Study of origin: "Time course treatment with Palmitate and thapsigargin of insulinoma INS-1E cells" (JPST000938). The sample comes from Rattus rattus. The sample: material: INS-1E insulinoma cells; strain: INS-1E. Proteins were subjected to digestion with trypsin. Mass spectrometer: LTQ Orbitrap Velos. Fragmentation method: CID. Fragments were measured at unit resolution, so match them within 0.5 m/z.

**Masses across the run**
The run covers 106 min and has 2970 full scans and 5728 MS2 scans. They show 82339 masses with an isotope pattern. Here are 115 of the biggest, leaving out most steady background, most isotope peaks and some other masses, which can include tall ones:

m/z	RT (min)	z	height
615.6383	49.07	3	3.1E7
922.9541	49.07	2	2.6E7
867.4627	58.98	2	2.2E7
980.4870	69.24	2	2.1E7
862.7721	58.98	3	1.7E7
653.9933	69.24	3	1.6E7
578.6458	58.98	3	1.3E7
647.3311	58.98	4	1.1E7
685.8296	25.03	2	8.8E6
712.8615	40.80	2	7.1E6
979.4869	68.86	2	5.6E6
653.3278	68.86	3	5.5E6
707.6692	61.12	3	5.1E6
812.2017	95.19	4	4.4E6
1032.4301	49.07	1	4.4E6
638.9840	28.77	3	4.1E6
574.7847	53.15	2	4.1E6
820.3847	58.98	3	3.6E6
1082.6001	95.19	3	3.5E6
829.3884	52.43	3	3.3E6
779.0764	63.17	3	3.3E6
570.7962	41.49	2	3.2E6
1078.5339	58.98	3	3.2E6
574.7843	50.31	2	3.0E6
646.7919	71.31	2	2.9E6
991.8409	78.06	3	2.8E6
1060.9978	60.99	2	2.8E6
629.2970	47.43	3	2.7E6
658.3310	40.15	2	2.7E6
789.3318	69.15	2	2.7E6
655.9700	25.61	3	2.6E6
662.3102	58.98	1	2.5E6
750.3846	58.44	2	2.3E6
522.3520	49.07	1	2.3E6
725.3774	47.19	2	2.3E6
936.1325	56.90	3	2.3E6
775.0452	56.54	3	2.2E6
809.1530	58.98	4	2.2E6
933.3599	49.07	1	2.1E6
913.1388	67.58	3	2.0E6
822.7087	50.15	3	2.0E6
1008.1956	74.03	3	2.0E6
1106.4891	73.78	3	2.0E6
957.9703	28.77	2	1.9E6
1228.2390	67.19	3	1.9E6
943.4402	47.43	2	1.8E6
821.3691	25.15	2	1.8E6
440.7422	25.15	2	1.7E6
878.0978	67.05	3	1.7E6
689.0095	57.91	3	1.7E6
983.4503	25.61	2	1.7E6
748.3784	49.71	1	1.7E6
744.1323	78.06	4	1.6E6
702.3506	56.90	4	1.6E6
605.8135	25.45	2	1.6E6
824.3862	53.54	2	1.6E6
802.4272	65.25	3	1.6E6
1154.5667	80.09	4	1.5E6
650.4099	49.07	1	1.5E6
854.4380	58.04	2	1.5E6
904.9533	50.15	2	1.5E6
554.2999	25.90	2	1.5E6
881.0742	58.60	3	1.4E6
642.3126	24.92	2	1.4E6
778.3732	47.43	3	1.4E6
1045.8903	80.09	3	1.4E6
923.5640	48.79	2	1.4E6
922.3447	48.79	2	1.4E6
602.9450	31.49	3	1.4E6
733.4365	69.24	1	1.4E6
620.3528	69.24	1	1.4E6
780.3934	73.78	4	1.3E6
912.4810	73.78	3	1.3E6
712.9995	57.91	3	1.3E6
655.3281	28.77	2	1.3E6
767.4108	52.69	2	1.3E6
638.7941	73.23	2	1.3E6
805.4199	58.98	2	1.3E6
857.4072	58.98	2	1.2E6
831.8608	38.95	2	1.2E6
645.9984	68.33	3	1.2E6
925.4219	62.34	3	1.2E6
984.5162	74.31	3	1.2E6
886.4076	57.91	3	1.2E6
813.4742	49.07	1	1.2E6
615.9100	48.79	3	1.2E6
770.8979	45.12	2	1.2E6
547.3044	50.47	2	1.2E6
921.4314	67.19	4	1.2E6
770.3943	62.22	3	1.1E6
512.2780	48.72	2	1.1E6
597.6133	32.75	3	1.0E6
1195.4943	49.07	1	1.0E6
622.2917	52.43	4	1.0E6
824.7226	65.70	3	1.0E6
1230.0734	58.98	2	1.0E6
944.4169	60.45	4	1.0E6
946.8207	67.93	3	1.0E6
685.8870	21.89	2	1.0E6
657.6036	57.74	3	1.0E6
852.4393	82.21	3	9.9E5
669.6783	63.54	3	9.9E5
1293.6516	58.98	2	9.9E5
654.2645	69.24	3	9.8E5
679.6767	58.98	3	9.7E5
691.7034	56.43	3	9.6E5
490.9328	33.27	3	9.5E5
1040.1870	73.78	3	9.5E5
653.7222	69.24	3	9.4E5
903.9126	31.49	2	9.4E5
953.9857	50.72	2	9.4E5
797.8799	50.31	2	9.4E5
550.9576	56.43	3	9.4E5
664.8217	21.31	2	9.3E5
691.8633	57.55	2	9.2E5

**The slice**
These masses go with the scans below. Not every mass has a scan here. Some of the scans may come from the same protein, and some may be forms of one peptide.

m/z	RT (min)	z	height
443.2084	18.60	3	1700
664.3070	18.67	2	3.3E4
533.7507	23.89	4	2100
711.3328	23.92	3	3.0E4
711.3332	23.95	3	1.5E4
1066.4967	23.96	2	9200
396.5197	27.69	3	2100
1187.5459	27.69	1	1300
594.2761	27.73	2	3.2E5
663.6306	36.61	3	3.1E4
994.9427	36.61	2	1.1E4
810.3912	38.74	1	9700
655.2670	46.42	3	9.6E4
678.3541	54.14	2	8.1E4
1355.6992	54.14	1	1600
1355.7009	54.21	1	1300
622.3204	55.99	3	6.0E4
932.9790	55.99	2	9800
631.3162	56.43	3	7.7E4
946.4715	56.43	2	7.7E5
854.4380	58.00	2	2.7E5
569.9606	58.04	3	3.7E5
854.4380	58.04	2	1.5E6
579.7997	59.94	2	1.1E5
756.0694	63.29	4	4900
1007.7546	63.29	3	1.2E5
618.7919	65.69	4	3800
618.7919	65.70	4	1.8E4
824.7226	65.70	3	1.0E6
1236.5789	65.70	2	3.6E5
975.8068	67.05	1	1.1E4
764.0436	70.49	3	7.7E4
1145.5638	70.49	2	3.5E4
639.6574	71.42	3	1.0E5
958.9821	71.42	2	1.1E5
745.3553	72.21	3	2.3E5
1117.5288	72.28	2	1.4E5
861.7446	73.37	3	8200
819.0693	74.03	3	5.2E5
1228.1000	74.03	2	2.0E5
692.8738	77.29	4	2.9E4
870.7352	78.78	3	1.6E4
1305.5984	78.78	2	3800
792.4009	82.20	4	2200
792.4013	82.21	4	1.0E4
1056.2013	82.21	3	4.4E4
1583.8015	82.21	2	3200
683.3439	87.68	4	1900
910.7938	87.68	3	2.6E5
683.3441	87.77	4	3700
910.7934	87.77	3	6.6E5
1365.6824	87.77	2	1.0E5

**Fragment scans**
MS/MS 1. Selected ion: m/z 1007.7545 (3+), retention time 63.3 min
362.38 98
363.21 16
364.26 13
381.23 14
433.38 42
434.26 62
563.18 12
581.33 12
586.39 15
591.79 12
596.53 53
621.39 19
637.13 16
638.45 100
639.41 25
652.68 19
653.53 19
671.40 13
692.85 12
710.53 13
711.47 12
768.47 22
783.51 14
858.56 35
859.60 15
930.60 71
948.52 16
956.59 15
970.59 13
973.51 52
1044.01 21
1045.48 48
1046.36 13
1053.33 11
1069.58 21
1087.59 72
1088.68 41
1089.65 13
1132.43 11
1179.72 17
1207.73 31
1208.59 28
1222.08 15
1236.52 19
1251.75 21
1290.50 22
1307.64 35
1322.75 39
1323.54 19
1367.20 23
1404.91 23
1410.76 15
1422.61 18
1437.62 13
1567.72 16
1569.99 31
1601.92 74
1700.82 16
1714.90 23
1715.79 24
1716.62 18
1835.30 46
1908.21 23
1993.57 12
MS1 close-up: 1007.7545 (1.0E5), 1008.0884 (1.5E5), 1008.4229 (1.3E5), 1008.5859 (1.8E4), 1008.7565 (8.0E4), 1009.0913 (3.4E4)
Top candidate: [iTRAQ8plex]-GAYGGGYGGYDDYNGYNDGYGFGSDR, 0.99
Protein: Heterogeneous nuclear ribonucleoprotein H (Hnrnph1, Q8VHV7, Rattus norvegicus)
Annotation: 434.26 (y4), 581.33 (y5 +F), 638.45 (y6 +G), 858.56 (y8 +GY), 973.51 (y9 +D), 1087.59 (y10 +N), 1307.64 (y12 +GY), 362.38 (b1 +[iTRAQ8plex]-G), 433.38 (b2 +A), 596.53 (b3 +Y), 710.53 (b5 +GG), 930.60 (b7 +GY), 1207.73 (b10 +GGY), 1322.75 (b11 +D), 1437.62 (b12 +D), 1714.90 (b14 +YN), 621.39 (y6-NH3), 783.51 (y7-H2O), 956.59 (y9-NH3), 1069.58 (y10-H2O), 1567.72 (y14-NH3), 1179.72 (a10), 363.21 (b1 M+1), 639.41 (y6 M+1), 859.60 (y8 M+1), 1088.68 (y10 M+1), 1208.59 (b10 M+1), 1715.79 (b14 M+1)

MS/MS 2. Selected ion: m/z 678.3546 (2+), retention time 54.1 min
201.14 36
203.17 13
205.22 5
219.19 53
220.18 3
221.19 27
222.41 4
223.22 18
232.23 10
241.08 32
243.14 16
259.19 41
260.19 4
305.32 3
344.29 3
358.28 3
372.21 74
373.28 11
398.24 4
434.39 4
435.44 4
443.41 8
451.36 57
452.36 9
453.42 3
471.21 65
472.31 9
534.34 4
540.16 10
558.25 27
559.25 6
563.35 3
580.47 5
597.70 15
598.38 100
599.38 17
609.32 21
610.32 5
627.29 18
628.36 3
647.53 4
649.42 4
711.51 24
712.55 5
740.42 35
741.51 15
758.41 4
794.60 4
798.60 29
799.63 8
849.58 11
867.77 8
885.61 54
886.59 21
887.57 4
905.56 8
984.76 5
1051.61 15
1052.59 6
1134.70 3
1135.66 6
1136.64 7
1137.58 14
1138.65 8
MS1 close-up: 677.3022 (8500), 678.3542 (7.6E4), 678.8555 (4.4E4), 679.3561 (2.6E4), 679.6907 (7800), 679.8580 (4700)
Top candidate: [Acetyl]-AEEVSSLM[Oxidation]K[iTRAQ8plex], 0.99
Protein: 7-methylguanosine phosphate-specific 5'-nucleotidase (Nt5c3b, Q6AYP7, Rattus norvegicus)
Annotation: 451.36 (y1 +K[iTRAQ8plex]), 598.38 (y2 +M[Oxidation]), 711.51 (y3 +L), 798.60 (y4 +S), 885.61 (y5 +S), 243.14 (b2 +[Acetyl]-AE), 372.21 (b3 +E), 471.21 (b4 +V), 558.25 (b5 +S), 758.41 (b7 +SL), 905.56 (b8 +M[Oxidation]), 580.47 (y2-H2O), 627.29 (b6-H2O), 740.42 (b7-H2O), 344.29 (a3), 373.28 (b3 M+1), 452.36 (y1 M+1), 472.31 (b4 M+1), 559.25 (b5 M+1), 599.38 (y2 M+1), 628.36 (b6-H2O M+1), 712.55 (y3 M+1), 741.51 (b7-H2O M+1), 799.63 (y4 M+1), 886.59 (y5 M+1)

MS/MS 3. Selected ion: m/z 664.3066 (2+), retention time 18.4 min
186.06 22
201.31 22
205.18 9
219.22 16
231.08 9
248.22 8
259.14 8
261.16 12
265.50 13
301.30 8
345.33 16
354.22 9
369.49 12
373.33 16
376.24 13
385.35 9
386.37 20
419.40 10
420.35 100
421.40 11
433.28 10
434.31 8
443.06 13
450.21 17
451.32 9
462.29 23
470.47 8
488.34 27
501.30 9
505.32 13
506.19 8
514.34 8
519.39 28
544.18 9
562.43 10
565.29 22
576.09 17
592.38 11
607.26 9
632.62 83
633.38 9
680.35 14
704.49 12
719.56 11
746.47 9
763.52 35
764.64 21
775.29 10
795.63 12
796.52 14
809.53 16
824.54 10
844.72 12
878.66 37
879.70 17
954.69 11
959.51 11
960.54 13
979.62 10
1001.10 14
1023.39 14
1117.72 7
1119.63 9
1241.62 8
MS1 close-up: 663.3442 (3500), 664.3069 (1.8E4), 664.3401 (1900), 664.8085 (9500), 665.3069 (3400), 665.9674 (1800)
Top candidate: [iTRAQ8plex]-DVEDDM[Oxidation]QR, 0.95
Protein: N-alpha-acetyltransferase 35, NatC auxiliary subunit (Naa35, Q6DKG0, Rattus norvegicus)
Annotation: 450.21 (y3 +M[Oxidation]QR), 565.29 (y4 +D), 680.35 (y5 +D), 809.53 (y6 +E), 420.35 (b1 +[iTRAQ8plex]-D), 519.39 (b2 +V), 763.52 (b4 +ED), 878.66 (b5 +D), 433.28 (y3-NH3), 501.30 (b2-H2O), 421.40 (b1 M+1), 764.64 (b4 M+1), 879.70 (b5 M+1)

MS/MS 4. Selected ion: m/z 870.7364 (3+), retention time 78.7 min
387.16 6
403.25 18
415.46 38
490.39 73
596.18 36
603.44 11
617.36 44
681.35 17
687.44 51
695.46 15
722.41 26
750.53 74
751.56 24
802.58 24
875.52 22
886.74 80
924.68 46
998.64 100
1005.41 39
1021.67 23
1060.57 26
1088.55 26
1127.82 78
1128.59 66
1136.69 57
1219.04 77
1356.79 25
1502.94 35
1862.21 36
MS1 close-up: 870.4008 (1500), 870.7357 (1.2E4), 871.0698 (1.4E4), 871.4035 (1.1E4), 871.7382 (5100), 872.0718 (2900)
Top candidate: [iTRAQ8plex]-C[Carbamidomethyl]ESGFIEEVTDDSSFLGGGGSR, 0.90
Protein: Ring finger protein 115 (Rnf115, D3ZB96, Rattus norvegicus)
Annotation: 490.39 (y6), 603.44 (y7 +L), 750.53 (y8 +F), 924.68 (y10 +SS), 681.35 (b3 +[iTRAQ8plex]-C[Carbamidomethyl]ES), 998.64 (b6 +GFI), 1127.82 (b7 +E), 1219.04 (b21++), 1021.67 (y11-H2O), 751.56 (y8 M+1)

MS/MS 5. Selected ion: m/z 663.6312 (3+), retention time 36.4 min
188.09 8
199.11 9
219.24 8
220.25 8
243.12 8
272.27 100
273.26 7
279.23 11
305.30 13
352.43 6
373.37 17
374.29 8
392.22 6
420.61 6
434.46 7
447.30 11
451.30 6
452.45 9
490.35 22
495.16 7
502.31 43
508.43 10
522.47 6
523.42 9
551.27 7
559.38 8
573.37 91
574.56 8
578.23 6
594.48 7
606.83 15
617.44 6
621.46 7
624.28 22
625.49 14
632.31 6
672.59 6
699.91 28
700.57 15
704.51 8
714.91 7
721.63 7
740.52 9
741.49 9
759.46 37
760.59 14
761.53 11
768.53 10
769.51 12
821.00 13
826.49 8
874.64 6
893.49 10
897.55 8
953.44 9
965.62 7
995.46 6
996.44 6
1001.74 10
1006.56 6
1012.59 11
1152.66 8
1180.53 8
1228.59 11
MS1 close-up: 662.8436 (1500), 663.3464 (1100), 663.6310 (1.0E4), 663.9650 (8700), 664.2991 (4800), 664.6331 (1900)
Top candidate: [iTRAQ8plex]-GQYDEM[Oxidation]GESVADDPR, 0.99
Protein: Protein piccolo (Pclo, Q9JKS6, Rattus norvegicus)
Annotation: 272.27 (y2 +PR), 502.31 (y4 +DD), 573.37 (y5 +A), 759.46 (y7 +SV), 490.35 (b2 +[iTRAQ8plex]-GQ), 768.53 (b4 +YD), 897.55 (b5 +E), 551.27 (b7++ +M[Oxidation]G), 606.83 (b8-H2O++), 699.91 (b10-H2O++), 741.49 (y13-H2O++ or y7-H2O), 574.56 (y5 M+1), 760.59 (y7 M+1)

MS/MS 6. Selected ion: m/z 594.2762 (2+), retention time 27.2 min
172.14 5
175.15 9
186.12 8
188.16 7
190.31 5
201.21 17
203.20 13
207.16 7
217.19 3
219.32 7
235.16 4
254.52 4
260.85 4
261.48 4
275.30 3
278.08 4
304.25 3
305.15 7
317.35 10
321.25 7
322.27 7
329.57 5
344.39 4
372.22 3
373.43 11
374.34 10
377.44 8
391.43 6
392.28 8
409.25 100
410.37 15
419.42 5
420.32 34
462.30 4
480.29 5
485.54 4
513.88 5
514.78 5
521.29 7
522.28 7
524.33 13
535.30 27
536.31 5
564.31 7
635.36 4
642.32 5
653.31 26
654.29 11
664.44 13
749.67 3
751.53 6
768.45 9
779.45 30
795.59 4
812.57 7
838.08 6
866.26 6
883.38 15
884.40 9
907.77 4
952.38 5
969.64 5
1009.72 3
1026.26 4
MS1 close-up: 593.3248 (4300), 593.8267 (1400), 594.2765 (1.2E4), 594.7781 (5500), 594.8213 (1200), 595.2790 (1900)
Top candidate: [iTRAQ8plex]-DDEDSFR, 0.99
Protein: 5'-3' exoribonuclease (Xrn2, A6K799, Rattus norvegicus)
Annotation: 175.15 (y1 +R), 322.27 (y2 +F), 409.25 (y3 +S), 524.33 (y4 +D), 653.31 (y5 +E), 768.45 (y6 +D), 420.32 (b1 +[iTRAQ8plex]-D), 535.30 (b2 +D), 664.44 (b3 +E), 779.45 (b4 +D), 304.25 (y2-H2O), 305.15 (y2-NH3), 635.36 (y5-H2O), 410.37 (y3 M+1), 536.31 (b2 M+1), 654.29 (y5 M+1)

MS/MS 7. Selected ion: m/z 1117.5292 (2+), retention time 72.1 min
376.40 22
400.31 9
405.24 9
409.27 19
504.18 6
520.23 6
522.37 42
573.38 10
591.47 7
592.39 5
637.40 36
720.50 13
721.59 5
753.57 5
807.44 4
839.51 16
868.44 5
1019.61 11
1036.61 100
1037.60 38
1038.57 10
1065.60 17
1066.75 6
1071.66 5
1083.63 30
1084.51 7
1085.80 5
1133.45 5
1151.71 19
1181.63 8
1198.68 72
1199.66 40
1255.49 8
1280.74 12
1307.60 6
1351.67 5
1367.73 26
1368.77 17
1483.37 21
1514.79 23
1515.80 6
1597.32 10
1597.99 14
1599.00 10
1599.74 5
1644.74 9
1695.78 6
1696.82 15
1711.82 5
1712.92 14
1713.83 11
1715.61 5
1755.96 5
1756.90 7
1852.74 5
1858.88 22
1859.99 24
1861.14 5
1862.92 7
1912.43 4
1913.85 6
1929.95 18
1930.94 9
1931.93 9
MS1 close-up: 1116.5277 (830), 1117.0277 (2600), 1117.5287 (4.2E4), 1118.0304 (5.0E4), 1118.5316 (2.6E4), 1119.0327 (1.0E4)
Top candidate: [iTRAQ8plex]-ASQEFSEDGNLDDIFSR, 0.99
Protein: Zinc finger CCCH-type antiviral protein 1 (Zc3hav1, Q8K3Y6, Rattus norvegicus)
Annotation: 409.27 (y3 +FSR), 522.37 (y4 +I), 637.40 (y5 +D), 1036.61 (y9), 1151.71 (y10 +D), 1280.74 (y11 +E), 1367.73 (y12 +S), 1514.79 (y13 +F), 1858.88 (y16 +SQE), 376.40 (b1 +[iTRAQ8plex]-A), 591.47 (b3 +SQ), 720.50 (b4 +E), 1083.63 (b7 +FSE), 1198.68 (b8 +D), 1597.99 (b12), 1712.92 (b13 +D), 1019.61 (y9-NH3), 573.38 (b3-H2O), 1065.60 (b7-H2O), 1181.63 (b8-NH3), 1351.67 (b10-H2O), 1695.78 (b13-NH3), 839.51 (a5), 721.59 (b4 M+1), 1037.60 (y9 M+1), 1084.51 (b7 M+1), 1199.66 (b8 M+1), 1368.77 (y12 M+1), 1515.80 (y13 M+1), 1599.00 (b12 M+1), 1713.83 (b13 M+1), 1859.99 (y16 M+1)

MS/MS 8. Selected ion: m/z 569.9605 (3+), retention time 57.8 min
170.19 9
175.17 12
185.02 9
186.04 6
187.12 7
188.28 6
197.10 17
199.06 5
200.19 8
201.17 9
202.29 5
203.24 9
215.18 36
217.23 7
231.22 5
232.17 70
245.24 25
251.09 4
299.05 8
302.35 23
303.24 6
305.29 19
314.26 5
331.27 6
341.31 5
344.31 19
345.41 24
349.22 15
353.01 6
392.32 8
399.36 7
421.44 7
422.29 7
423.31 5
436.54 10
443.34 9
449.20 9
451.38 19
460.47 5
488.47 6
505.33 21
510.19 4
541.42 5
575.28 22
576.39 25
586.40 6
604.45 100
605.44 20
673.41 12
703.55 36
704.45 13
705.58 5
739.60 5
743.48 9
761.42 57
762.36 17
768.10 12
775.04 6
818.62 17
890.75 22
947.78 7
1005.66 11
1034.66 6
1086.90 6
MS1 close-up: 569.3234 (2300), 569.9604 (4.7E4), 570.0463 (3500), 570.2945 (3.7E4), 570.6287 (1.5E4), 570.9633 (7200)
Top candidate: [iTRAQ8plex]-SLVVDEGEDDLGR, 0.99
Protein: Copper chaperone for superoxide dismutase (Ccs, Q9JK72, Rattus norvegicus)
Annotation: 175.17 (y1 +R), 232.17 (y2 +G), 345.41 (y3 +L), 460.47 (y4 +D), 575.28 (y5 +D), 353.01 (y6++ +E), 761.42 (y7 +G), 1005.66 (y9 +DE), 392.32 (b1 +[iTRAQ8plex]-S), 505.33 (b2 +L), 604.45 (b3 +V), 703.55 (b4 +V), 818.62 (b5 +D), 947.78 (b6 +E), 215.18 (y2-NH3), 443.34 (y4-NH3), 586.40 (b3-H2O), 673.41 (b10-H2O++), 576.39 (a3), 605.44 (b3 M+1), 762.36 (y7 M+1)

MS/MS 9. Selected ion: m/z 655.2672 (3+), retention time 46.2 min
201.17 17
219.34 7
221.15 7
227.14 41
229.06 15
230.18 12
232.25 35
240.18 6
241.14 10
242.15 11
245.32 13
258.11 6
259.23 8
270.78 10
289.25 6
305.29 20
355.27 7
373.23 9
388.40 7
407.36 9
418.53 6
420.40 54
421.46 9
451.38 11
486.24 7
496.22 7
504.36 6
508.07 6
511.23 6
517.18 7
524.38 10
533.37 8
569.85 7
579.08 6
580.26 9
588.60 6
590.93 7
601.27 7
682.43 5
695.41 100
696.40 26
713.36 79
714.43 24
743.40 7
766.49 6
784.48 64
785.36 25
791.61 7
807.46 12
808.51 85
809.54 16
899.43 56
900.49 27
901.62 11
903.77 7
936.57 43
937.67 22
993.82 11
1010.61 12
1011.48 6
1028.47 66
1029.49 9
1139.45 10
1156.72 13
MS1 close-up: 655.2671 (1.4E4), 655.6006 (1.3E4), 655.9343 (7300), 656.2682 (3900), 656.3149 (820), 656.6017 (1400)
Top candidate: unknown

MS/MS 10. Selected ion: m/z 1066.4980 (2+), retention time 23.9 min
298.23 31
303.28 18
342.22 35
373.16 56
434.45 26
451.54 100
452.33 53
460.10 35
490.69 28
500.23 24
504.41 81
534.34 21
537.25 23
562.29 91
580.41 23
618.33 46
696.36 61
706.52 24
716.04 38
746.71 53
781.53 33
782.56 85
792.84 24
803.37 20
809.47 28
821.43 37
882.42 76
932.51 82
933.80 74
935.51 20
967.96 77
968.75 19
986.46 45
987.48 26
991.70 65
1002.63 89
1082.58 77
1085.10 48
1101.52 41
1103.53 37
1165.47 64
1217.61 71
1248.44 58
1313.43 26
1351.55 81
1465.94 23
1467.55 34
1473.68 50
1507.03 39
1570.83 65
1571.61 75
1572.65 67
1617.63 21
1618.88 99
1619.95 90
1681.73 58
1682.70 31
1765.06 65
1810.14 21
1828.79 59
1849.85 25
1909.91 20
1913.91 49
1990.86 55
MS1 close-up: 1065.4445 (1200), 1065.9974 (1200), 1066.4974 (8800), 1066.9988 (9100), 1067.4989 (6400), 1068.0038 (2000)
Top candidate: [iTRAQ8plex]-EQPEM[Oxidation]DDADNSEK[iTRAQ8plex], 0.99
Protein: Serine/threonine-protein kinase PRP4 homolog (Prp4k, Q5RKH1, Rattus norvegicus)
Annotation: 451.54 (y1 +K[iTRAQ8plex]), 580.41 (y2 +E), 781.53 (y4 +NS), 1082.58 (y7 +DAD), 1473.68 (y10 +EM[Oxidation]D), 1570.83 (y11 +P), 434.45 (b1 +[iTRAQ8plex]-E), 562.29 (b2 +Q), 935.51 (b5 +PEM[Oxidation]), 1165.47 (b7 +DD), 1351.55 (b9 +AD), 1465.94 (b10 +N), 1681.73 (b12 +SE), 534.34 (a2), 1682.70 (b12 M+1)

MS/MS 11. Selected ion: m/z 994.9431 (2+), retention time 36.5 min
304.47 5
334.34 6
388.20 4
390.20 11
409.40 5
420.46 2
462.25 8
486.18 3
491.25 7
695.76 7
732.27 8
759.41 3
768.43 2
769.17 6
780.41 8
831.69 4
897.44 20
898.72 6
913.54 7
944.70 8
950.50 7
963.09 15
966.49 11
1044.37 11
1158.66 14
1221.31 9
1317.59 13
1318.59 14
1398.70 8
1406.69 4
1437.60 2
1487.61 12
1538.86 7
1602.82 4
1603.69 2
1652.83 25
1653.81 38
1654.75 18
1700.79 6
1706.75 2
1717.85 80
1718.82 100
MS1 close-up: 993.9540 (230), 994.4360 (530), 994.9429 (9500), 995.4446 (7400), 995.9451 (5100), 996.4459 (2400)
The same neutral mass as scan 5, in a different charge state and at about the same time. Recurring here: that scan's b4, b5 and y7.
Top candidate: [iTRAQ8plex]-GQYDEM[Oxidation]GESVADDPR, 0.99
Protein: Protein piccolo (Pclo, Q9JKS6, Rattus norvegicus)
Annotation: 759.41 (y7), 1221.31 (y11), 768.43 (b4), 897.44 (b5 +E), 1044.37 (b6 +M[Oxidation]), 1317.59 (b9 +GES), 1487.61 (b11 +VA), 1602.82 (b12 +D), 1717.85 (b13 +D), 1318.59 (y12-H2O), 1398.70 (b10-H2O), 1700.79 (b13-NH3), 334.34 (a1), 462.25 (a2), 1603.69 (b12 M+1), 1718.82 (b13 M+1)

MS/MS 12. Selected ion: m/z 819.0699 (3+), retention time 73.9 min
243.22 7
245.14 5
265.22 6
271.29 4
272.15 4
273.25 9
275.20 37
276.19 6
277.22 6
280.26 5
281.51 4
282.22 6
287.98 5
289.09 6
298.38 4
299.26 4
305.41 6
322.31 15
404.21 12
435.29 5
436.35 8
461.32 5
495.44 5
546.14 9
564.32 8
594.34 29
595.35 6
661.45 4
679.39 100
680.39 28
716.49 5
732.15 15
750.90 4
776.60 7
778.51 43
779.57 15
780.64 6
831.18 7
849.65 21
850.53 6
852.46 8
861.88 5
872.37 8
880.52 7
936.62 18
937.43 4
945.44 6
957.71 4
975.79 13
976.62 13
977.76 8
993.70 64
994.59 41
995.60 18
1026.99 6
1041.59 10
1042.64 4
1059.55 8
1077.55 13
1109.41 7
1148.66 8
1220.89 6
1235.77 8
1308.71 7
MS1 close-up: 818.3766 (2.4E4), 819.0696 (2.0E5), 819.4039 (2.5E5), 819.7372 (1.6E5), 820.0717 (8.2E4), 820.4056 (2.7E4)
Top candidate: [iTRAQ8plex]-SSDPLGDTASNLGSAVDELM[Oxidation]R, 0.99
Protein: E3 ubiquitin-protein ligase HUWE1 (Huwe1, P51593, Rattus norvegicus)
Annotation: 322.31 (y2 +M[Oxidation]R), 435.29 (y3 +L), 564.32 (y4 +E), 679.39 (y5 +D), 778.51 (y6 +V), 849.65 (y7 +A), 936.62 (y8 +S), 993.70 (y9 +G), 1220.89 (y11 +NL), 594.34 (b3 +[iTRAQ8plex]-SSD), 976.62 (b7), 1077.55 (b8 +T), 1148.66 (b9 +A), 1235.77 (b10 +S), 732.15 (b12++ +NL), 661.45 (y5-H2O), 461.32 (b2-H2O), 776.60 (a5), 595.35 (b3 M+1), 680.39 (y5 M+1), 779.57 (y6 M+1), 850.53 (y7 M+1), 937.43 (y8 M+1), 977.76 (b7 M+1), 994.59 (y9 M+1)

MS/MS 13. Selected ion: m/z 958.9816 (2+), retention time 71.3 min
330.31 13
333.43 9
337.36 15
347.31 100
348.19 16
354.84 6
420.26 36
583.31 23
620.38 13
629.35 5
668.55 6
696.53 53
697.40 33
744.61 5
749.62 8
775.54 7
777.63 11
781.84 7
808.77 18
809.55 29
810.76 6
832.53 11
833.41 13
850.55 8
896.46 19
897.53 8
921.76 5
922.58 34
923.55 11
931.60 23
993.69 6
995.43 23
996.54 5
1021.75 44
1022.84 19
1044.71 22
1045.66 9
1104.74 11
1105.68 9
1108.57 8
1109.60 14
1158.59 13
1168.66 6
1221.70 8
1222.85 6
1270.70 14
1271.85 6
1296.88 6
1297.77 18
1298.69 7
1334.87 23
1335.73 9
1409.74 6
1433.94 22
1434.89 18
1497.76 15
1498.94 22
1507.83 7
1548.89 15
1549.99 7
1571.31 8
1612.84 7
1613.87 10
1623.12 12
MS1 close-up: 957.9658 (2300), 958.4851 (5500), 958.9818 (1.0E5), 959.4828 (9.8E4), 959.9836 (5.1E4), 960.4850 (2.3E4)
Top candidate: [iTRAQ8plex]-DYLLLVM[Oxidation]EGTDDGR, 0.99
Protein: Adipocyte plasma membrane-associated protein (Apmap, Q7TP48, Rattus norvegicus)
Annotation: 347.31 (y3 +DGR), 620.38 (y6 +GTD), 896.46 (y8 +M[Oxidation]E), 995.43 (y9 +V), 1108.57 (y10 +L), 1221.70 (y11 +L), 1334.87 (y12 +L), 1497.76 (y13 +Y), 420.26 (b1 +[iTRAQ8plex]-D), 583.31 (b2 +Y), 696.53 (b3 +L), 809.55 (b4 +L), 922.58 (b5 +L), 1021.75 (b6 +V), 1168.66 (b7 +M[Oxidation]), 1297.77 (b8 +E), 330.31 (y3-NH3), 668.55 (a3), 993.69 (a6), 749.62 (y13++ or y7), 897.53 (y8 M+1), 923.55 (b5 M+1), 996.54 (y9 M+1), 1022.84 (b6 M+1), 1222.85 (y11 M+1), 1298.69 (b8 M+1), 1335.73 (y12 M+1)

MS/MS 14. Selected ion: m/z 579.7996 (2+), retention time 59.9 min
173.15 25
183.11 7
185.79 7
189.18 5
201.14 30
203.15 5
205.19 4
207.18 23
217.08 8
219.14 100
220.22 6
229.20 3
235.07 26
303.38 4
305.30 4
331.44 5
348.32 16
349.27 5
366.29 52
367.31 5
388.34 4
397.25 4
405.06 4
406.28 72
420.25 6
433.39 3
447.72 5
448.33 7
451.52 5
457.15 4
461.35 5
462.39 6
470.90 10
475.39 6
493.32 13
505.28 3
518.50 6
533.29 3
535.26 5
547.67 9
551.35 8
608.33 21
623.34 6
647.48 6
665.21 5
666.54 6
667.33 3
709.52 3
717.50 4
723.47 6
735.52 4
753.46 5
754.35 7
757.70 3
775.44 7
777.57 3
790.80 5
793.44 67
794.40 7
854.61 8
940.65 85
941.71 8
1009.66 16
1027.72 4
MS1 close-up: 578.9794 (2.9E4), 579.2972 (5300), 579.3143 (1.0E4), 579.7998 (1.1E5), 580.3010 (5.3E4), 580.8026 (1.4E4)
Top candidate: [iTRAQ8plex]-TSDGQFSL, 0.99
Protein: Zinc finger protein 740 (Znf740, A0A8I5ZQ97, Rattus norvegicus)
Annotation: 219.14 (y2 +SL), 366.29 (y3 +F), 551.35 (y5 +GQ), 753.46 (y7 +SD), 406.28 (b1 +[iTRAQ8plex]-T), 493.32 (b2 +S), 608.33 (b3 +D), 793.44 (b5 +GQ), 940.65 (b6 +F), 201.14 (y2-H2O), 348.32 (y3-H2O), 533.29 (y5-H2O), 475.39 (b2-H2O), 775.44 (b5-H2O), 1009.66 (b7-H2O), 367.31 (y3 M+1), 794.40 (b5 M+1), 941.71 (b6 M+1)

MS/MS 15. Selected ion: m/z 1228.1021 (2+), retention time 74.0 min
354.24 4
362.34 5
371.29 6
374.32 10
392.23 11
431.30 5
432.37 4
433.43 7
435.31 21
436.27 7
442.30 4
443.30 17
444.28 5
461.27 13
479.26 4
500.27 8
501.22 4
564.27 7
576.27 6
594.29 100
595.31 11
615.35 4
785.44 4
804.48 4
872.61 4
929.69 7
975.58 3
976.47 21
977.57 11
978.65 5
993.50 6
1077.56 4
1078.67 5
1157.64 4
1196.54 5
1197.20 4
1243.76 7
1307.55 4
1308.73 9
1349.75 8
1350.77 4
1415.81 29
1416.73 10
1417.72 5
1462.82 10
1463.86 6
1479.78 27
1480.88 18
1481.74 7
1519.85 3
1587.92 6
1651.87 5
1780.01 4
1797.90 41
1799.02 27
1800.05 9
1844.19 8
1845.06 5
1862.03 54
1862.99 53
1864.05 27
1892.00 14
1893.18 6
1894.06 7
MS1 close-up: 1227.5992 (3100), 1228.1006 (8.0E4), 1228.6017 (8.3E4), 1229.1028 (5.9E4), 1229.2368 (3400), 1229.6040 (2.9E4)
Same neutral mass as scan 12, at another charge and at about the same time. Shared peaks include scan 12's b3, b8, y3, y4 and y9.
Top candidate: [iTRAQ8plex]-SSDPLGDTASNLGSAVDELM[Oxidation]R, 0.99
Protein: E3 ubiquitin-protein ligase HUWE1 (Huwe1, P51593, Rattus norvegicus)
Annotation: 435.31 (y3 +LM[Oxidation]R), 564.27 (y4 +E), 993.50 (y9), 1307.55 (y12 +SNL), 1479.78 (y14 +TA), 1651.87 (y16 +GD), 1862.03 (y18 +PL), 392.23 (b1 +[iTRAQ8plex]-S), 479.26 (b2 +S), 594.29 (b3 +D), 804.48 (b5 +PL), 1077.56 (b8 +GDT), 1349.75 (b11 +ASN), 1462.82 (b12 +L), 1519.85 (b13 +G), 1892.00 (b17), 975.58 (y9-H2O), 461.27 (b2-H2O), 576.27 (b3-H2O), 976.47 (b7 or y9-NH3), 436.27 (y3 M+1), 595.31 (b3 M+1), 1350.77 (b11 M+1), 1463.86 (b12 M+1), 1480.88 (y14 M+1), 1862.99 (y18 M+1), 1893.18 (b17 M+1)

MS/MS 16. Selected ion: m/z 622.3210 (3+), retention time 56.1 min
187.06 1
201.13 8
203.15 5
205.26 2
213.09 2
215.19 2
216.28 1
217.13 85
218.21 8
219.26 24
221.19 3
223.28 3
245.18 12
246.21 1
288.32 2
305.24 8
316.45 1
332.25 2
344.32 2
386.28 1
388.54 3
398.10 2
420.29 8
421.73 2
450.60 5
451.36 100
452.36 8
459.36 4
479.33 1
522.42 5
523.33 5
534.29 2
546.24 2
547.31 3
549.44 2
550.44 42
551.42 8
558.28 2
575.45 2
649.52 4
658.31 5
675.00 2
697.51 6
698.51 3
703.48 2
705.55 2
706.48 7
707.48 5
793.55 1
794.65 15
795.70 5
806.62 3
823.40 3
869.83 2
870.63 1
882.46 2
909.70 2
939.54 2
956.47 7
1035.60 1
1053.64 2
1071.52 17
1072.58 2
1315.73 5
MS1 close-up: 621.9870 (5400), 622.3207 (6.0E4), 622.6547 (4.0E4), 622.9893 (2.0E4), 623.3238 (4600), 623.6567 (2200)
Top candidate: [iTRAQ8plex]-DNN[Deamidated]GYSDPFVK[iTRAQ8plex], 0.95
Protein: Protein piccolo (Pclo, Q9JKS6, Rattus norvegicus)
Annotation: 451.36 (y1 +K[iTRAQ8plex]), 550.44 (y2 +V), 697.51 (y3 +F), 794.65 (y4 +P), 420.29 (b1 +[iTRAQ8plex]-D), 706.48 (b4 +NN[Deamidated]G), 956.47 (b6 +YS), 1071.52 (b7 +D), 1315.73 (b9 +PF), 658.31 (b9++), 452.36 (y1 M+1), 551.42 (y2 M+1), 698.51 (y3 M+1), 795.70 (y4 M+1), 1072.58 (b7 M+1)

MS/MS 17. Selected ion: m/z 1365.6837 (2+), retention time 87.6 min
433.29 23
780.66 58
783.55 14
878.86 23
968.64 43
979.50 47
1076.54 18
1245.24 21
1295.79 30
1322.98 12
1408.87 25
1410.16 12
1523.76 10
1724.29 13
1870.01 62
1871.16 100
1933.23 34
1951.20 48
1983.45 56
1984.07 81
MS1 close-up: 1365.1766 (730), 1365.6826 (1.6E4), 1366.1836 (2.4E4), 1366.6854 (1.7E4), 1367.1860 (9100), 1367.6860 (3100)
Top candidate: [iTRAQ8plex]-GAFSNPESLDLYRDIPELQDF, 0.90
Protein: Acetoacetyl-CoA synthetase (Aacs, Q9JMI1, Rattus norvegicus)
Annotation: 1295.79 (y10), 1408.87 (y11 +L), 1523.76 (y12 +D), 1724.29 (y14 +SL), 433.29 (b2 +[iTRAQ8plex]-GA), 878.86 (b6), 1322.98 (b10), 1870.01 (b14), 1983.45 (b15 +I)

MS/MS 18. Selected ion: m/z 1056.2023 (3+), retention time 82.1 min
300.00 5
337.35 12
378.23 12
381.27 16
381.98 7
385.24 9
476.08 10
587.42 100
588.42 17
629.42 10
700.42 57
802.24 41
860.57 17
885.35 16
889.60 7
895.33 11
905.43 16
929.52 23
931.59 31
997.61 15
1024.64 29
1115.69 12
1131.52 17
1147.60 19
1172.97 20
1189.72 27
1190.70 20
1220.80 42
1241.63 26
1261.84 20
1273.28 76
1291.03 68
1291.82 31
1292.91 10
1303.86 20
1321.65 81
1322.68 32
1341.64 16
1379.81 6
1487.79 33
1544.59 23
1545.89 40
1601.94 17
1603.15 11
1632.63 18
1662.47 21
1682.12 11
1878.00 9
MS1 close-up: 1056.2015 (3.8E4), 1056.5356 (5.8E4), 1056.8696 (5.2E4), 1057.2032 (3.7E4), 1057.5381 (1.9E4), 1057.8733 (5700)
Top candidate: [iTRAQ8plex]-ELAQNASSDTPM[Oxidation]DPVTFIQTLPSDLR, 0.90
Protein: E3 ubiquitin-protein ligase HUWE1 (Huwe1, P51593, Rattus norvegicus)
Annotation: 587.42 (y5), 700.42 (y6 +L), 929.52 (y8 +QT), 1189.72 (y10 +FI), 1601.94 (y14), 860.57 (b5), 931.59 (b6 +A), 1220.80 (b9 +SSD), 1321.65 (b10 +T), 889.60 (b14++), 385.24 (y3-H2O), 1024.64 (y9-H2O), 1487.79 (b25-H2O++), 1291.03 (b21++ or y11), 588.42 (y5 M+1), 1190.70 (y10 M+1), 1322.68 (b10 M+1)

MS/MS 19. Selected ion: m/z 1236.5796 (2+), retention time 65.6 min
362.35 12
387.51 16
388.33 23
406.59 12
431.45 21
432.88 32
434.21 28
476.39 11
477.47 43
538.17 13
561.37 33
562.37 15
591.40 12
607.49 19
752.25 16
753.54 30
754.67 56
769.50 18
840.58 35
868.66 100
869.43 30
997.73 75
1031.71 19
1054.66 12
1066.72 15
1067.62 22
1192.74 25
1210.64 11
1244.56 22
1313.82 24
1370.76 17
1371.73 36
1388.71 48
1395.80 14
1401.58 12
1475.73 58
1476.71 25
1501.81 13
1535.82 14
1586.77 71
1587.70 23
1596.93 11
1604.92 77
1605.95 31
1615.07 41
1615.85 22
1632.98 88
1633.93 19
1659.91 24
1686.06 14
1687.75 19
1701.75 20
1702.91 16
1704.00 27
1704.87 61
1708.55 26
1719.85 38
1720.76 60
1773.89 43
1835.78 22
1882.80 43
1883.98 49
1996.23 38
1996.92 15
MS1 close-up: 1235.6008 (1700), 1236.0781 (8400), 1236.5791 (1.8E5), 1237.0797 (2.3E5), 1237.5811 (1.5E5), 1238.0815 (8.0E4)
Top candidate: [iTRAQ8plex]-TALYDESC[Carbamidomethyl]SSTLASTFSN[Deamidated]GR, 0.85 / something else, 0.15
Protein: Neuroendocrine convertase 2 (Pcsk2, P28841, Rattus norvegicus)
Annotation: 434.21 (y4), 769.50 (y7 +STF), 840.58 (y8 +A), 1054.66 (y10 +TL), 1388.71 (y13 +C[Carbamidomethyl]SS), 1475.73 (y14 +S), 1604.92 (y15 +E), 1719.85 (y16 +D), 1882.80 (y17 +Y), 1996.23 (y18 +L), 406.59 (b1 +[iTRAQ8plex]-T), 477.47 (b2 +A), 753.54 (b4 +LY), 868.66 (b5 +D), 997.73 (b6 +E), 1244.56 (b8 +SC[Carbamidomethyl]), 1632.98 (b12), 1704.00 (b13 +A), 1210.64 (y12-H2O), 1370.76 (y13-H2O), 1066.72 (b7-H2O), 1313.82 (b9-H2O), 1501.81 (b11-H2O), 1686.06 (b13-H2O), 1476.71 (y14 M+1), 1605.95 (y15 M+1), 1633.93 (b12 M+1), 1883.98 (y17 M+1)

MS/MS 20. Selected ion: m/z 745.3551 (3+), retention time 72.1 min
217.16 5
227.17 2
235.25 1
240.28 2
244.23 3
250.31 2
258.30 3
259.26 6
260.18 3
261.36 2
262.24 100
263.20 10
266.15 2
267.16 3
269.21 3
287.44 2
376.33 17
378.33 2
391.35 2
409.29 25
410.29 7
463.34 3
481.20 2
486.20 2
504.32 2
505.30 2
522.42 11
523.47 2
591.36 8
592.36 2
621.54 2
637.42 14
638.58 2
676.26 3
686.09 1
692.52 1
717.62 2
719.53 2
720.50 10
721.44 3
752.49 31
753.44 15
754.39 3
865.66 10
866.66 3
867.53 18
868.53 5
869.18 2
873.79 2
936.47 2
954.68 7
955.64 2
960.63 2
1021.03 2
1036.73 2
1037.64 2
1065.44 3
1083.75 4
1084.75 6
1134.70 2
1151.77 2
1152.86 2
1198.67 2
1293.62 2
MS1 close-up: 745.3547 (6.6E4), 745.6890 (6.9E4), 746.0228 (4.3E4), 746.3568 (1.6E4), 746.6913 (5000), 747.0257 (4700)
Same neutral mass as scan 7, at another charge and at about the same time. Shared peaks include scan 7's b1, b4, b7, b8, y3, y4, y5 and y9.
Top candidate: [iTRAQ8plex]-ASQEFSEDGNLDDIFSR, 0.99
Protein: Zinc finger CCCH-type antiviral protein 1 (Zc3hav1, Q8K3Y6, Rattus norvegicus)
Annotation: 262.24 (y2 +SR), 409.29 (y3 +F), 522.42 (y4 +I), 637.42 (y5 +D), 752.49 (y6 +D), 865.66 (y7 +L), 1036.73 (y9 +GN), 376.33 (b1 +[iTRAQ8plex]-A), 463.34 (b2 +S), 720.50 (b4 +QE), 867.53 (b5 +F), 954.68 (b6 +S), 1083.75 (b7 +E), 1198.67 (b8 +D), 244.23 (y2-H2O), 504.32 (y4-H2O), 410.29 (y3 M+1), 523.47 (y4 M+1), 638.58 (y5 M+1), 721.44 (b4 M+1), 753.44 (y6 M+1), 866.66 (y7 M+1), 868.53 (b5 M+1), 955.64 (b6 M+1)

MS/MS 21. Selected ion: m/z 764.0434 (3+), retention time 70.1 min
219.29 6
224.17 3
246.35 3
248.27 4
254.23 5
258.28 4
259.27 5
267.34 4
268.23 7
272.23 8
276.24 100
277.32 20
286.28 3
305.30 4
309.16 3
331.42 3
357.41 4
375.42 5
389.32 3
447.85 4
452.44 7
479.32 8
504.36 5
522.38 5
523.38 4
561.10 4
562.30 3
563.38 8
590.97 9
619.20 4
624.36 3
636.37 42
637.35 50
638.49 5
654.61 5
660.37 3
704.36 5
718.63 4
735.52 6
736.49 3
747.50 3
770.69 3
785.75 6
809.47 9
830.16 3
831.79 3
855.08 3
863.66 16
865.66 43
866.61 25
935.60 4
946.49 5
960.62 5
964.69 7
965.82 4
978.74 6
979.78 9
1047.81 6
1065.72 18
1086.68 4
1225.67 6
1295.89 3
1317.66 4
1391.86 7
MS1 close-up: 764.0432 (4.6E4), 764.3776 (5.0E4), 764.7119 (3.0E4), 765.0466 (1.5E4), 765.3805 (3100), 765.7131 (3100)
Top candidate: [iTRAQ8plex]-DSEVQTTSC[Carbamidomethyl]LDLDFVTR, 0.99
Protein: Myb-binding protein 1A (Mybbp1a, O35821, Rattus norvegicus)
Annotation: 276.24 (y2 +TR), 375.42 (y3 +V), 522.38 (y4 +F), 637.35 (y5 +D), 865.66 (y7 +DL), 978.74 (y8 +L), 1225.67 (y10 +SC[Carbamidomethyl]), 636.37 (b3 +[iTRAQ8plex]-DSE), 735.52 (b4 +V), 863.66 (b5 +Q), 964.69 (b6 +T), 1065.72 (b7 +T), 258.28 (y2-H2O), 259.27 (y2-NH3), 357.41 (y3-H2O), 504.36 (y4-H2O), 479.32 (a2), 638.49 (y5 M+1), 736.49 (b4 M+1), 866.61 (y7 M+1), 965.82 (b6 M+1)

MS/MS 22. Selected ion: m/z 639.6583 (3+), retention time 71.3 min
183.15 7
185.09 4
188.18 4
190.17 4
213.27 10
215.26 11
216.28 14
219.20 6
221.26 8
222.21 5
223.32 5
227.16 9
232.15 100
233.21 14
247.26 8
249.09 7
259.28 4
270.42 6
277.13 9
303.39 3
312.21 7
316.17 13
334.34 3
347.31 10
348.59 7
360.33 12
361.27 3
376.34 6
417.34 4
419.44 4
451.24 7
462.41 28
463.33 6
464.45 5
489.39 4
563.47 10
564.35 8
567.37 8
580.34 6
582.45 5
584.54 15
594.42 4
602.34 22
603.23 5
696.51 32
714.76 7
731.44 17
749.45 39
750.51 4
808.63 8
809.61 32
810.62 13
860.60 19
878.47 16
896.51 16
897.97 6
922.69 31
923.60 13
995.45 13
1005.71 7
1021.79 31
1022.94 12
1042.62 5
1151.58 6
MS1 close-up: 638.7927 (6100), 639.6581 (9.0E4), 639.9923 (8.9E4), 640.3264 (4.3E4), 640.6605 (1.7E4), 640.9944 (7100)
The same neutral mass as scan 13, in a different charge state and at about the same time. The peaks in common include scan 13's b3, b4, b5, b6, y3, y8 and y9.
Top candidate: [iTRAQ8plex]-DYLLLVM[Oxidation]EGTDDGR, 0.99
Protein: Adipocyte plasma membrane-associated protein (Apmap, Q7TP48, Rattus norvegicus)
Annotation: 232.15 (y2 +GR), 347.31 (y3 +D), 462.41 (y4 +D), 563.47 (y5 +T), 896.51 (y8 +M[Oxidation]EG), 995.45 (y9 +V), 696.51 (b3 +[iTRAQ8plex]-DYL), 809.61 (b4 +L), 922.69 (b5 +L), 1021.79 (b6 +V), 215.26 (y2-NH3), 602.34 (y6-H2O), 731.44 (y7-H2O), 878.47 (y8-H2O), 749.45 (y7 or y13++), 463.33 (y4 M+1), 603.23 (y6-H2O M+1), 810.62 (b4 M+1), 923.60 (b5 M+1), 1022.94 (b6 M+1)

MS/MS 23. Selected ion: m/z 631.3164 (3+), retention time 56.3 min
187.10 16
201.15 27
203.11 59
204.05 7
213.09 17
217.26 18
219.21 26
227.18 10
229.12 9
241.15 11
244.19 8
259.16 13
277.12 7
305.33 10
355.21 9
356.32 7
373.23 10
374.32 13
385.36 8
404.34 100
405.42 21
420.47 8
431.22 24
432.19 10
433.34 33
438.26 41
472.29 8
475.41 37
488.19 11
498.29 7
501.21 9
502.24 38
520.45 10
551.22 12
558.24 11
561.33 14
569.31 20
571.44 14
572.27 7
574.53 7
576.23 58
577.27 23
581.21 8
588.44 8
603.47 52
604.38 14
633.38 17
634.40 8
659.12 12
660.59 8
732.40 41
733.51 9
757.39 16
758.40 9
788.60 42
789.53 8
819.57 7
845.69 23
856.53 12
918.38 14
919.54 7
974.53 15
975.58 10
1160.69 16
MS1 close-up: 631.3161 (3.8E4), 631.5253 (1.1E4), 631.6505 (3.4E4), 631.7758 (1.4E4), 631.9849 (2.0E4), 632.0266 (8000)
Top candidate: [iTRAQ8plex]-VAQGQGEGEVGPEM[Oxidation]AL, 0.99
Protein: NADH dehydrogenase [ubiquinone] 1 beta subcomplex subunit 7 (Ndufb7, D3ZLT1, Rattus norvegicus)
Annotation: 203.11 (y2 +AL), 576.23 (y5 +PEM[Oxidation]), 633.38 (y6 +G), 732.40 (y7 +V), 918.38 (y9 +GE), 404.34 (b1 +[iTRAQ8plex]-V), 475.41 (b2 +A), 603.47 (b3 +Q), 660.59 (b4 +G), 788.60 (b5 +Q), 974.53 (b7 +GE), 1160.69 (b9 +GE), 581.21 (b9++), 659.12 (b11++ +VG), 845.69 (b14++ or b6), 405.42 (b1 M+1), 577.27 (y5 M+1), 604.38 (b3 M+1), 634.40 (y6 M+1), 733.51 (y7 M+1), 789.53 (b5 M+1), 919.54 (y9 M+1), 975.58 (b7 M+1)

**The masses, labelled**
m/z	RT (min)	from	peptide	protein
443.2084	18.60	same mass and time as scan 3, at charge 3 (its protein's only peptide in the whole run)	[iTRAQ8plex]-DVEDDM[Oxidation]QR	Naa35 (rests on one peptide)
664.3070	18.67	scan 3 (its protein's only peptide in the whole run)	[iTRAQ8plex]-DVEDDM[Oxidation]QR	Naa35 (rests on one peptide)
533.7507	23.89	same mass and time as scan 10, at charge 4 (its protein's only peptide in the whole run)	[iTRAQ8plex]-EQPEM[Oxidation]DDADNSEK[iTRAQ8plex]	Prp4k (rests on one peptide)
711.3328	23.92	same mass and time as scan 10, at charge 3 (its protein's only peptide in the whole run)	[iTRAQ8plex]-EQPEM[Oxidation]DDADNSEK[iTRAQ8plex]	Prp4k (rests on one peptide)
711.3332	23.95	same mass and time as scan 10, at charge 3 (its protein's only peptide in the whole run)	[iTRAQ8plex]-EQPEM[Oxidation]DDADNSEK[iTRAQ8plex]	Prp4k (rests on one peptide)
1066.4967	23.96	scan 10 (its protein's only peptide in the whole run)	[iTRAQ8plex]-EQPEM[Oxidation]DDADNSEK[iTRAQ8plex]	Prp4k (rests on one peptide)
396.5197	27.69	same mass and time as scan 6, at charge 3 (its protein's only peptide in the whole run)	[iTRAQ8plex]-DDEDSFR	Xrn2 (rests on one peptide)
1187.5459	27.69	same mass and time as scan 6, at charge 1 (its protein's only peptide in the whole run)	[iTRAQ8plex]-DDEDSFR	Xrn2 (rests on one peptide)
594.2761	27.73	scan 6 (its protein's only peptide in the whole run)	[iTRAQ8plex]-DDEDSFR	Xrn2 (rests on one peptide)
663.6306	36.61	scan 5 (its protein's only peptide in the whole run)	[iTRAQ8plex]-GQYDEM[Oxidation]GESVADDPR	Pclo (rests on one peptide)
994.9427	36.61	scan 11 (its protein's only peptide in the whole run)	[iTRAQ8plex]-GQYDEM[Oxidation]GESVADDPR	Pclo (rests on one peptide)
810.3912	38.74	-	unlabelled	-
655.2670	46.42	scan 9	unlabelled	-
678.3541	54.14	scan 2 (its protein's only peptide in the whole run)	[Acetyl]-AEEVSSLM[Oxidation]K[iTRAQ8plex]	Nt5c3b (rests on one peptide)
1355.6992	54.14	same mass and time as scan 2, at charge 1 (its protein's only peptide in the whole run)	[Acetyl]-AEEVSSLM[Oxidation]K[iTRAQ8plex]	Nt5c3b (rests on one peptide)
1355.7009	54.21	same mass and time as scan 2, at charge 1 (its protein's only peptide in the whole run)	[Acetyl]-AEEVSSLM[Oxidation]K[iTRAQ8plex]	Nt5c3b (rests on one peptide)
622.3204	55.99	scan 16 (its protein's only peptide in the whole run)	[iTRAQ8plex]-DNN[Deamidated]GYSDPFVK[iTRAQ8plex]	Pclo (rests on one peptide)
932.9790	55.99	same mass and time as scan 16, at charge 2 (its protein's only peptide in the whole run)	[iTRAQ8plex]-DNN[Deamidated]GYSDPFVK[iTRAQ8plex]	Pclo (rests on one peptide)
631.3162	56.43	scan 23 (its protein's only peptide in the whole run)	[iTRAQ8plex]-VAQGQGEGEVGPEM[Oxidation]AL	Ndufb7 (rests on one peptide)
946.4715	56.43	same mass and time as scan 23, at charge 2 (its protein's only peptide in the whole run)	[iTRAQ8plex]-VAQGQGEGEVGPEM[Oxidation]AL	Ndufb7 (rests on one peptide)
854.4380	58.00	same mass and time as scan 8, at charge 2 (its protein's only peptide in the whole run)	[iTRAQ8plex]-SLVVDEGEDDLGR	Ccs (rests on one peptide)
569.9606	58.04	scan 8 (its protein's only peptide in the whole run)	[iTRAQ8plex]-SLVVDEGEDDLGR	Ccs (rests on one peptide)
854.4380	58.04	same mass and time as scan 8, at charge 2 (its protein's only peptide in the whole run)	[iTRAQ8plex]-SLVVDEGEDDLGR	Ccs (rests on one peptide)
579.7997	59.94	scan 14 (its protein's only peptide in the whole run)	[iTRAQ8plex]-TSDGQFSL	Znf740 (rests on one peptide)
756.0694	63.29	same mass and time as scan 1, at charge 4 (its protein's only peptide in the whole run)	[iTRAQ8plex]-GAYGGGYGGYDDYNGYNDGYGFGSDR	Hnrnph1 (rests on one peptide)
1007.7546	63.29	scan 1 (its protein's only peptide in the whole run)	[iTRAQ8plex]-GAYGGGYGGYDDYNGYNDGYGFGSDR	Hnrnph1 (rests on one peptide)
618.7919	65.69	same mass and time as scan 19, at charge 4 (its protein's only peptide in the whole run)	[iTRAQ8plex]-TALYDESC[Carbamidomethyl]SSTLASTFSN[Deamidated]GR	Pcsk2 (rests on one peptide)
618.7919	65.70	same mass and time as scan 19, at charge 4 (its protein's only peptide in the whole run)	[iTRAQ8plex]-TALYDESC[Carbamidomethyl]SSTLASTFSN[Deamidated]GR	Pcsk2 (rests on one peptide)
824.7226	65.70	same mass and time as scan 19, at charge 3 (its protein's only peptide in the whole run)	[iTRAQ8plex]-TALYDESC[Carbamidomethyl]SSTLASTFSN[Deamidated]GR	Pcsk2 (rests on one peptide)
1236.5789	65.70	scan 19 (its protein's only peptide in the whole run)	[iTRAQ8plex]-TALYDESC[Carbamidomethyl]SSTLASTFSN[Deamidated]GR	Pcsk2 (rests on one peptide)
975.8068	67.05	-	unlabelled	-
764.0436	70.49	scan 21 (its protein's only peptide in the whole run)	[iTRAQ8plex]-DSEVQTTSC[Carbamidomethyl]LDLDFVTR	Mybbp1a (rests on one peptide)
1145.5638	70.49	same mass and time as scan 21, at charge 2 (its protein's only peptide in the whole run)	[iTRAQ8plex]-DSEVQTTSC[Carbamidomethyl]LDLDFVTR	Mybbp1a (rests on one peptide)
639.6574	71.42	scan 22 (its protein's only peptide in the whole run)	[iTRAQ8plex]-DYLLLVM[Oxidation]EGTDDGR	Apmap (rests on one peptide)
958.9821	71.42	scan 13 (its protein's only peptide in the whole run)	[iTRAQ8plex]-DYLLLVM[Oxidation]EGTDDGR	Apmap (rests on one peptide)
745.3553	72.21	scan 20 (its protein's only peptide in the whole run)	[iTRAQ8plex]-ASQEFSEDGNLDDIFSR	Zc3hav1 (rests on one peptide)
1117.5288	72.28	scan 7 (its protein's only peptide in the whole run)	[iTRAQ8plex]-ASQEFSEDGNLDDIFSR	Zc3hav1 (rests on one peptide)
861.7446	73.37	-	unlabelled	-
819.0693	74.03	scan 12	[iTRAQ8plex]-SSDPLGDTASNLGSAVDELM[Oxidation]R	Huwe1
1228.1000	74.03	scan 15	[iTRAQ8plex]-SSDPLGDTASNLGSAVDELM[Oxidation]R	Huwe1
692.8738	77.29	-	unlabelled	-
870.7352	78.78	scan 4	[iTRAQ8plex]-C[Carbamidomethyl]ESGFIEEVTDDSSFLGGGGSR	Rnf115
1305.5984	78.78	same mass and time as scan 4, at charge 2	[iTRAQ8plex]-C[Carbamidomethyl]ESGFIEEVTDDSSFLGGGGSR	Rnf115
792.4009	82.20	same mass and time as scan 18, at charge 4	[iTRAQ8plex]-ELAQNASSDTPM[Oxidation]DPVTFIQTLPSDLR	Huwe1
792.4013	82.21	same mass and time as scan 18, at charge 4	[iTRAQ8plex]-ELAQNASSDTPM[Oxidation]DPVTFIQTLPSDLR	Huwe1
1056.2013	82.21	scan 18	[iTRAQ8plex]-ELAQNASSDTPM[Oxidation]DPVTFIQTLPSDLR	Huwe1
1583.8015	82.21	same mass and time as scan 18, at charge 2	[iTRAQ8plex]-ELAQNASSDTPM[Oxidation]DPVTFIQTLPSDLR	Huwe1
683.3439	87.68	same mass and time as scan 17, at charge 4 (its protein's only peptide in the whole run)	[iTRAQ8plex]-GAFSNPESLDLYRDIPELQDF	Aacs (rests on one peptide)
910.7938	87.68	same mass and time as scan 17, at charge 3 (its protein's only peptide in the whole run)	[iTRAQ8plex]-GAFSNPESLDLYRDIPELQDF	Aacs (rests on one peptide)
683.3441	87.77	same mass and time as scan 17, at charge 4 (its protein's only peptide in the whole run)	[iTRAQ8plex]-GAFSNPESLDLYRDIPELQDF	Aacs (rests on one peptide)
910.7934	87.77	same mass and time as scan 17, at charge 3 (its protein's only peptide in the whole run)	[iTRAQ8plex]-GAFSNPESLDLYRDIPELQDF	Aacs (rests on one peptide)
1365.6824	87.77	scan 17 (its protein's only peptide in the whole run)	[iTRAQ8plex]-GAFSNPESLDLYRDIPELQDF	Aacs (rests on one peptide)

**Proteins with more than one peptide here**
- Scans 5, 11 and 16: 2 peptides of Protein piccolo (Pclo, Q9JKS6, Rattus norvegicus). These scans cover residues 3366-3380 and 4668-4678 of its 5085 residues.
- Scans 12, 15 and 18: 2 peptides of E3 ubiquitin-protein ligase HUWE1 (Huwe1, P51593, Rattus norvegicus). These scans cover residues 724-744 and 3122-3147 of its 4454 residues.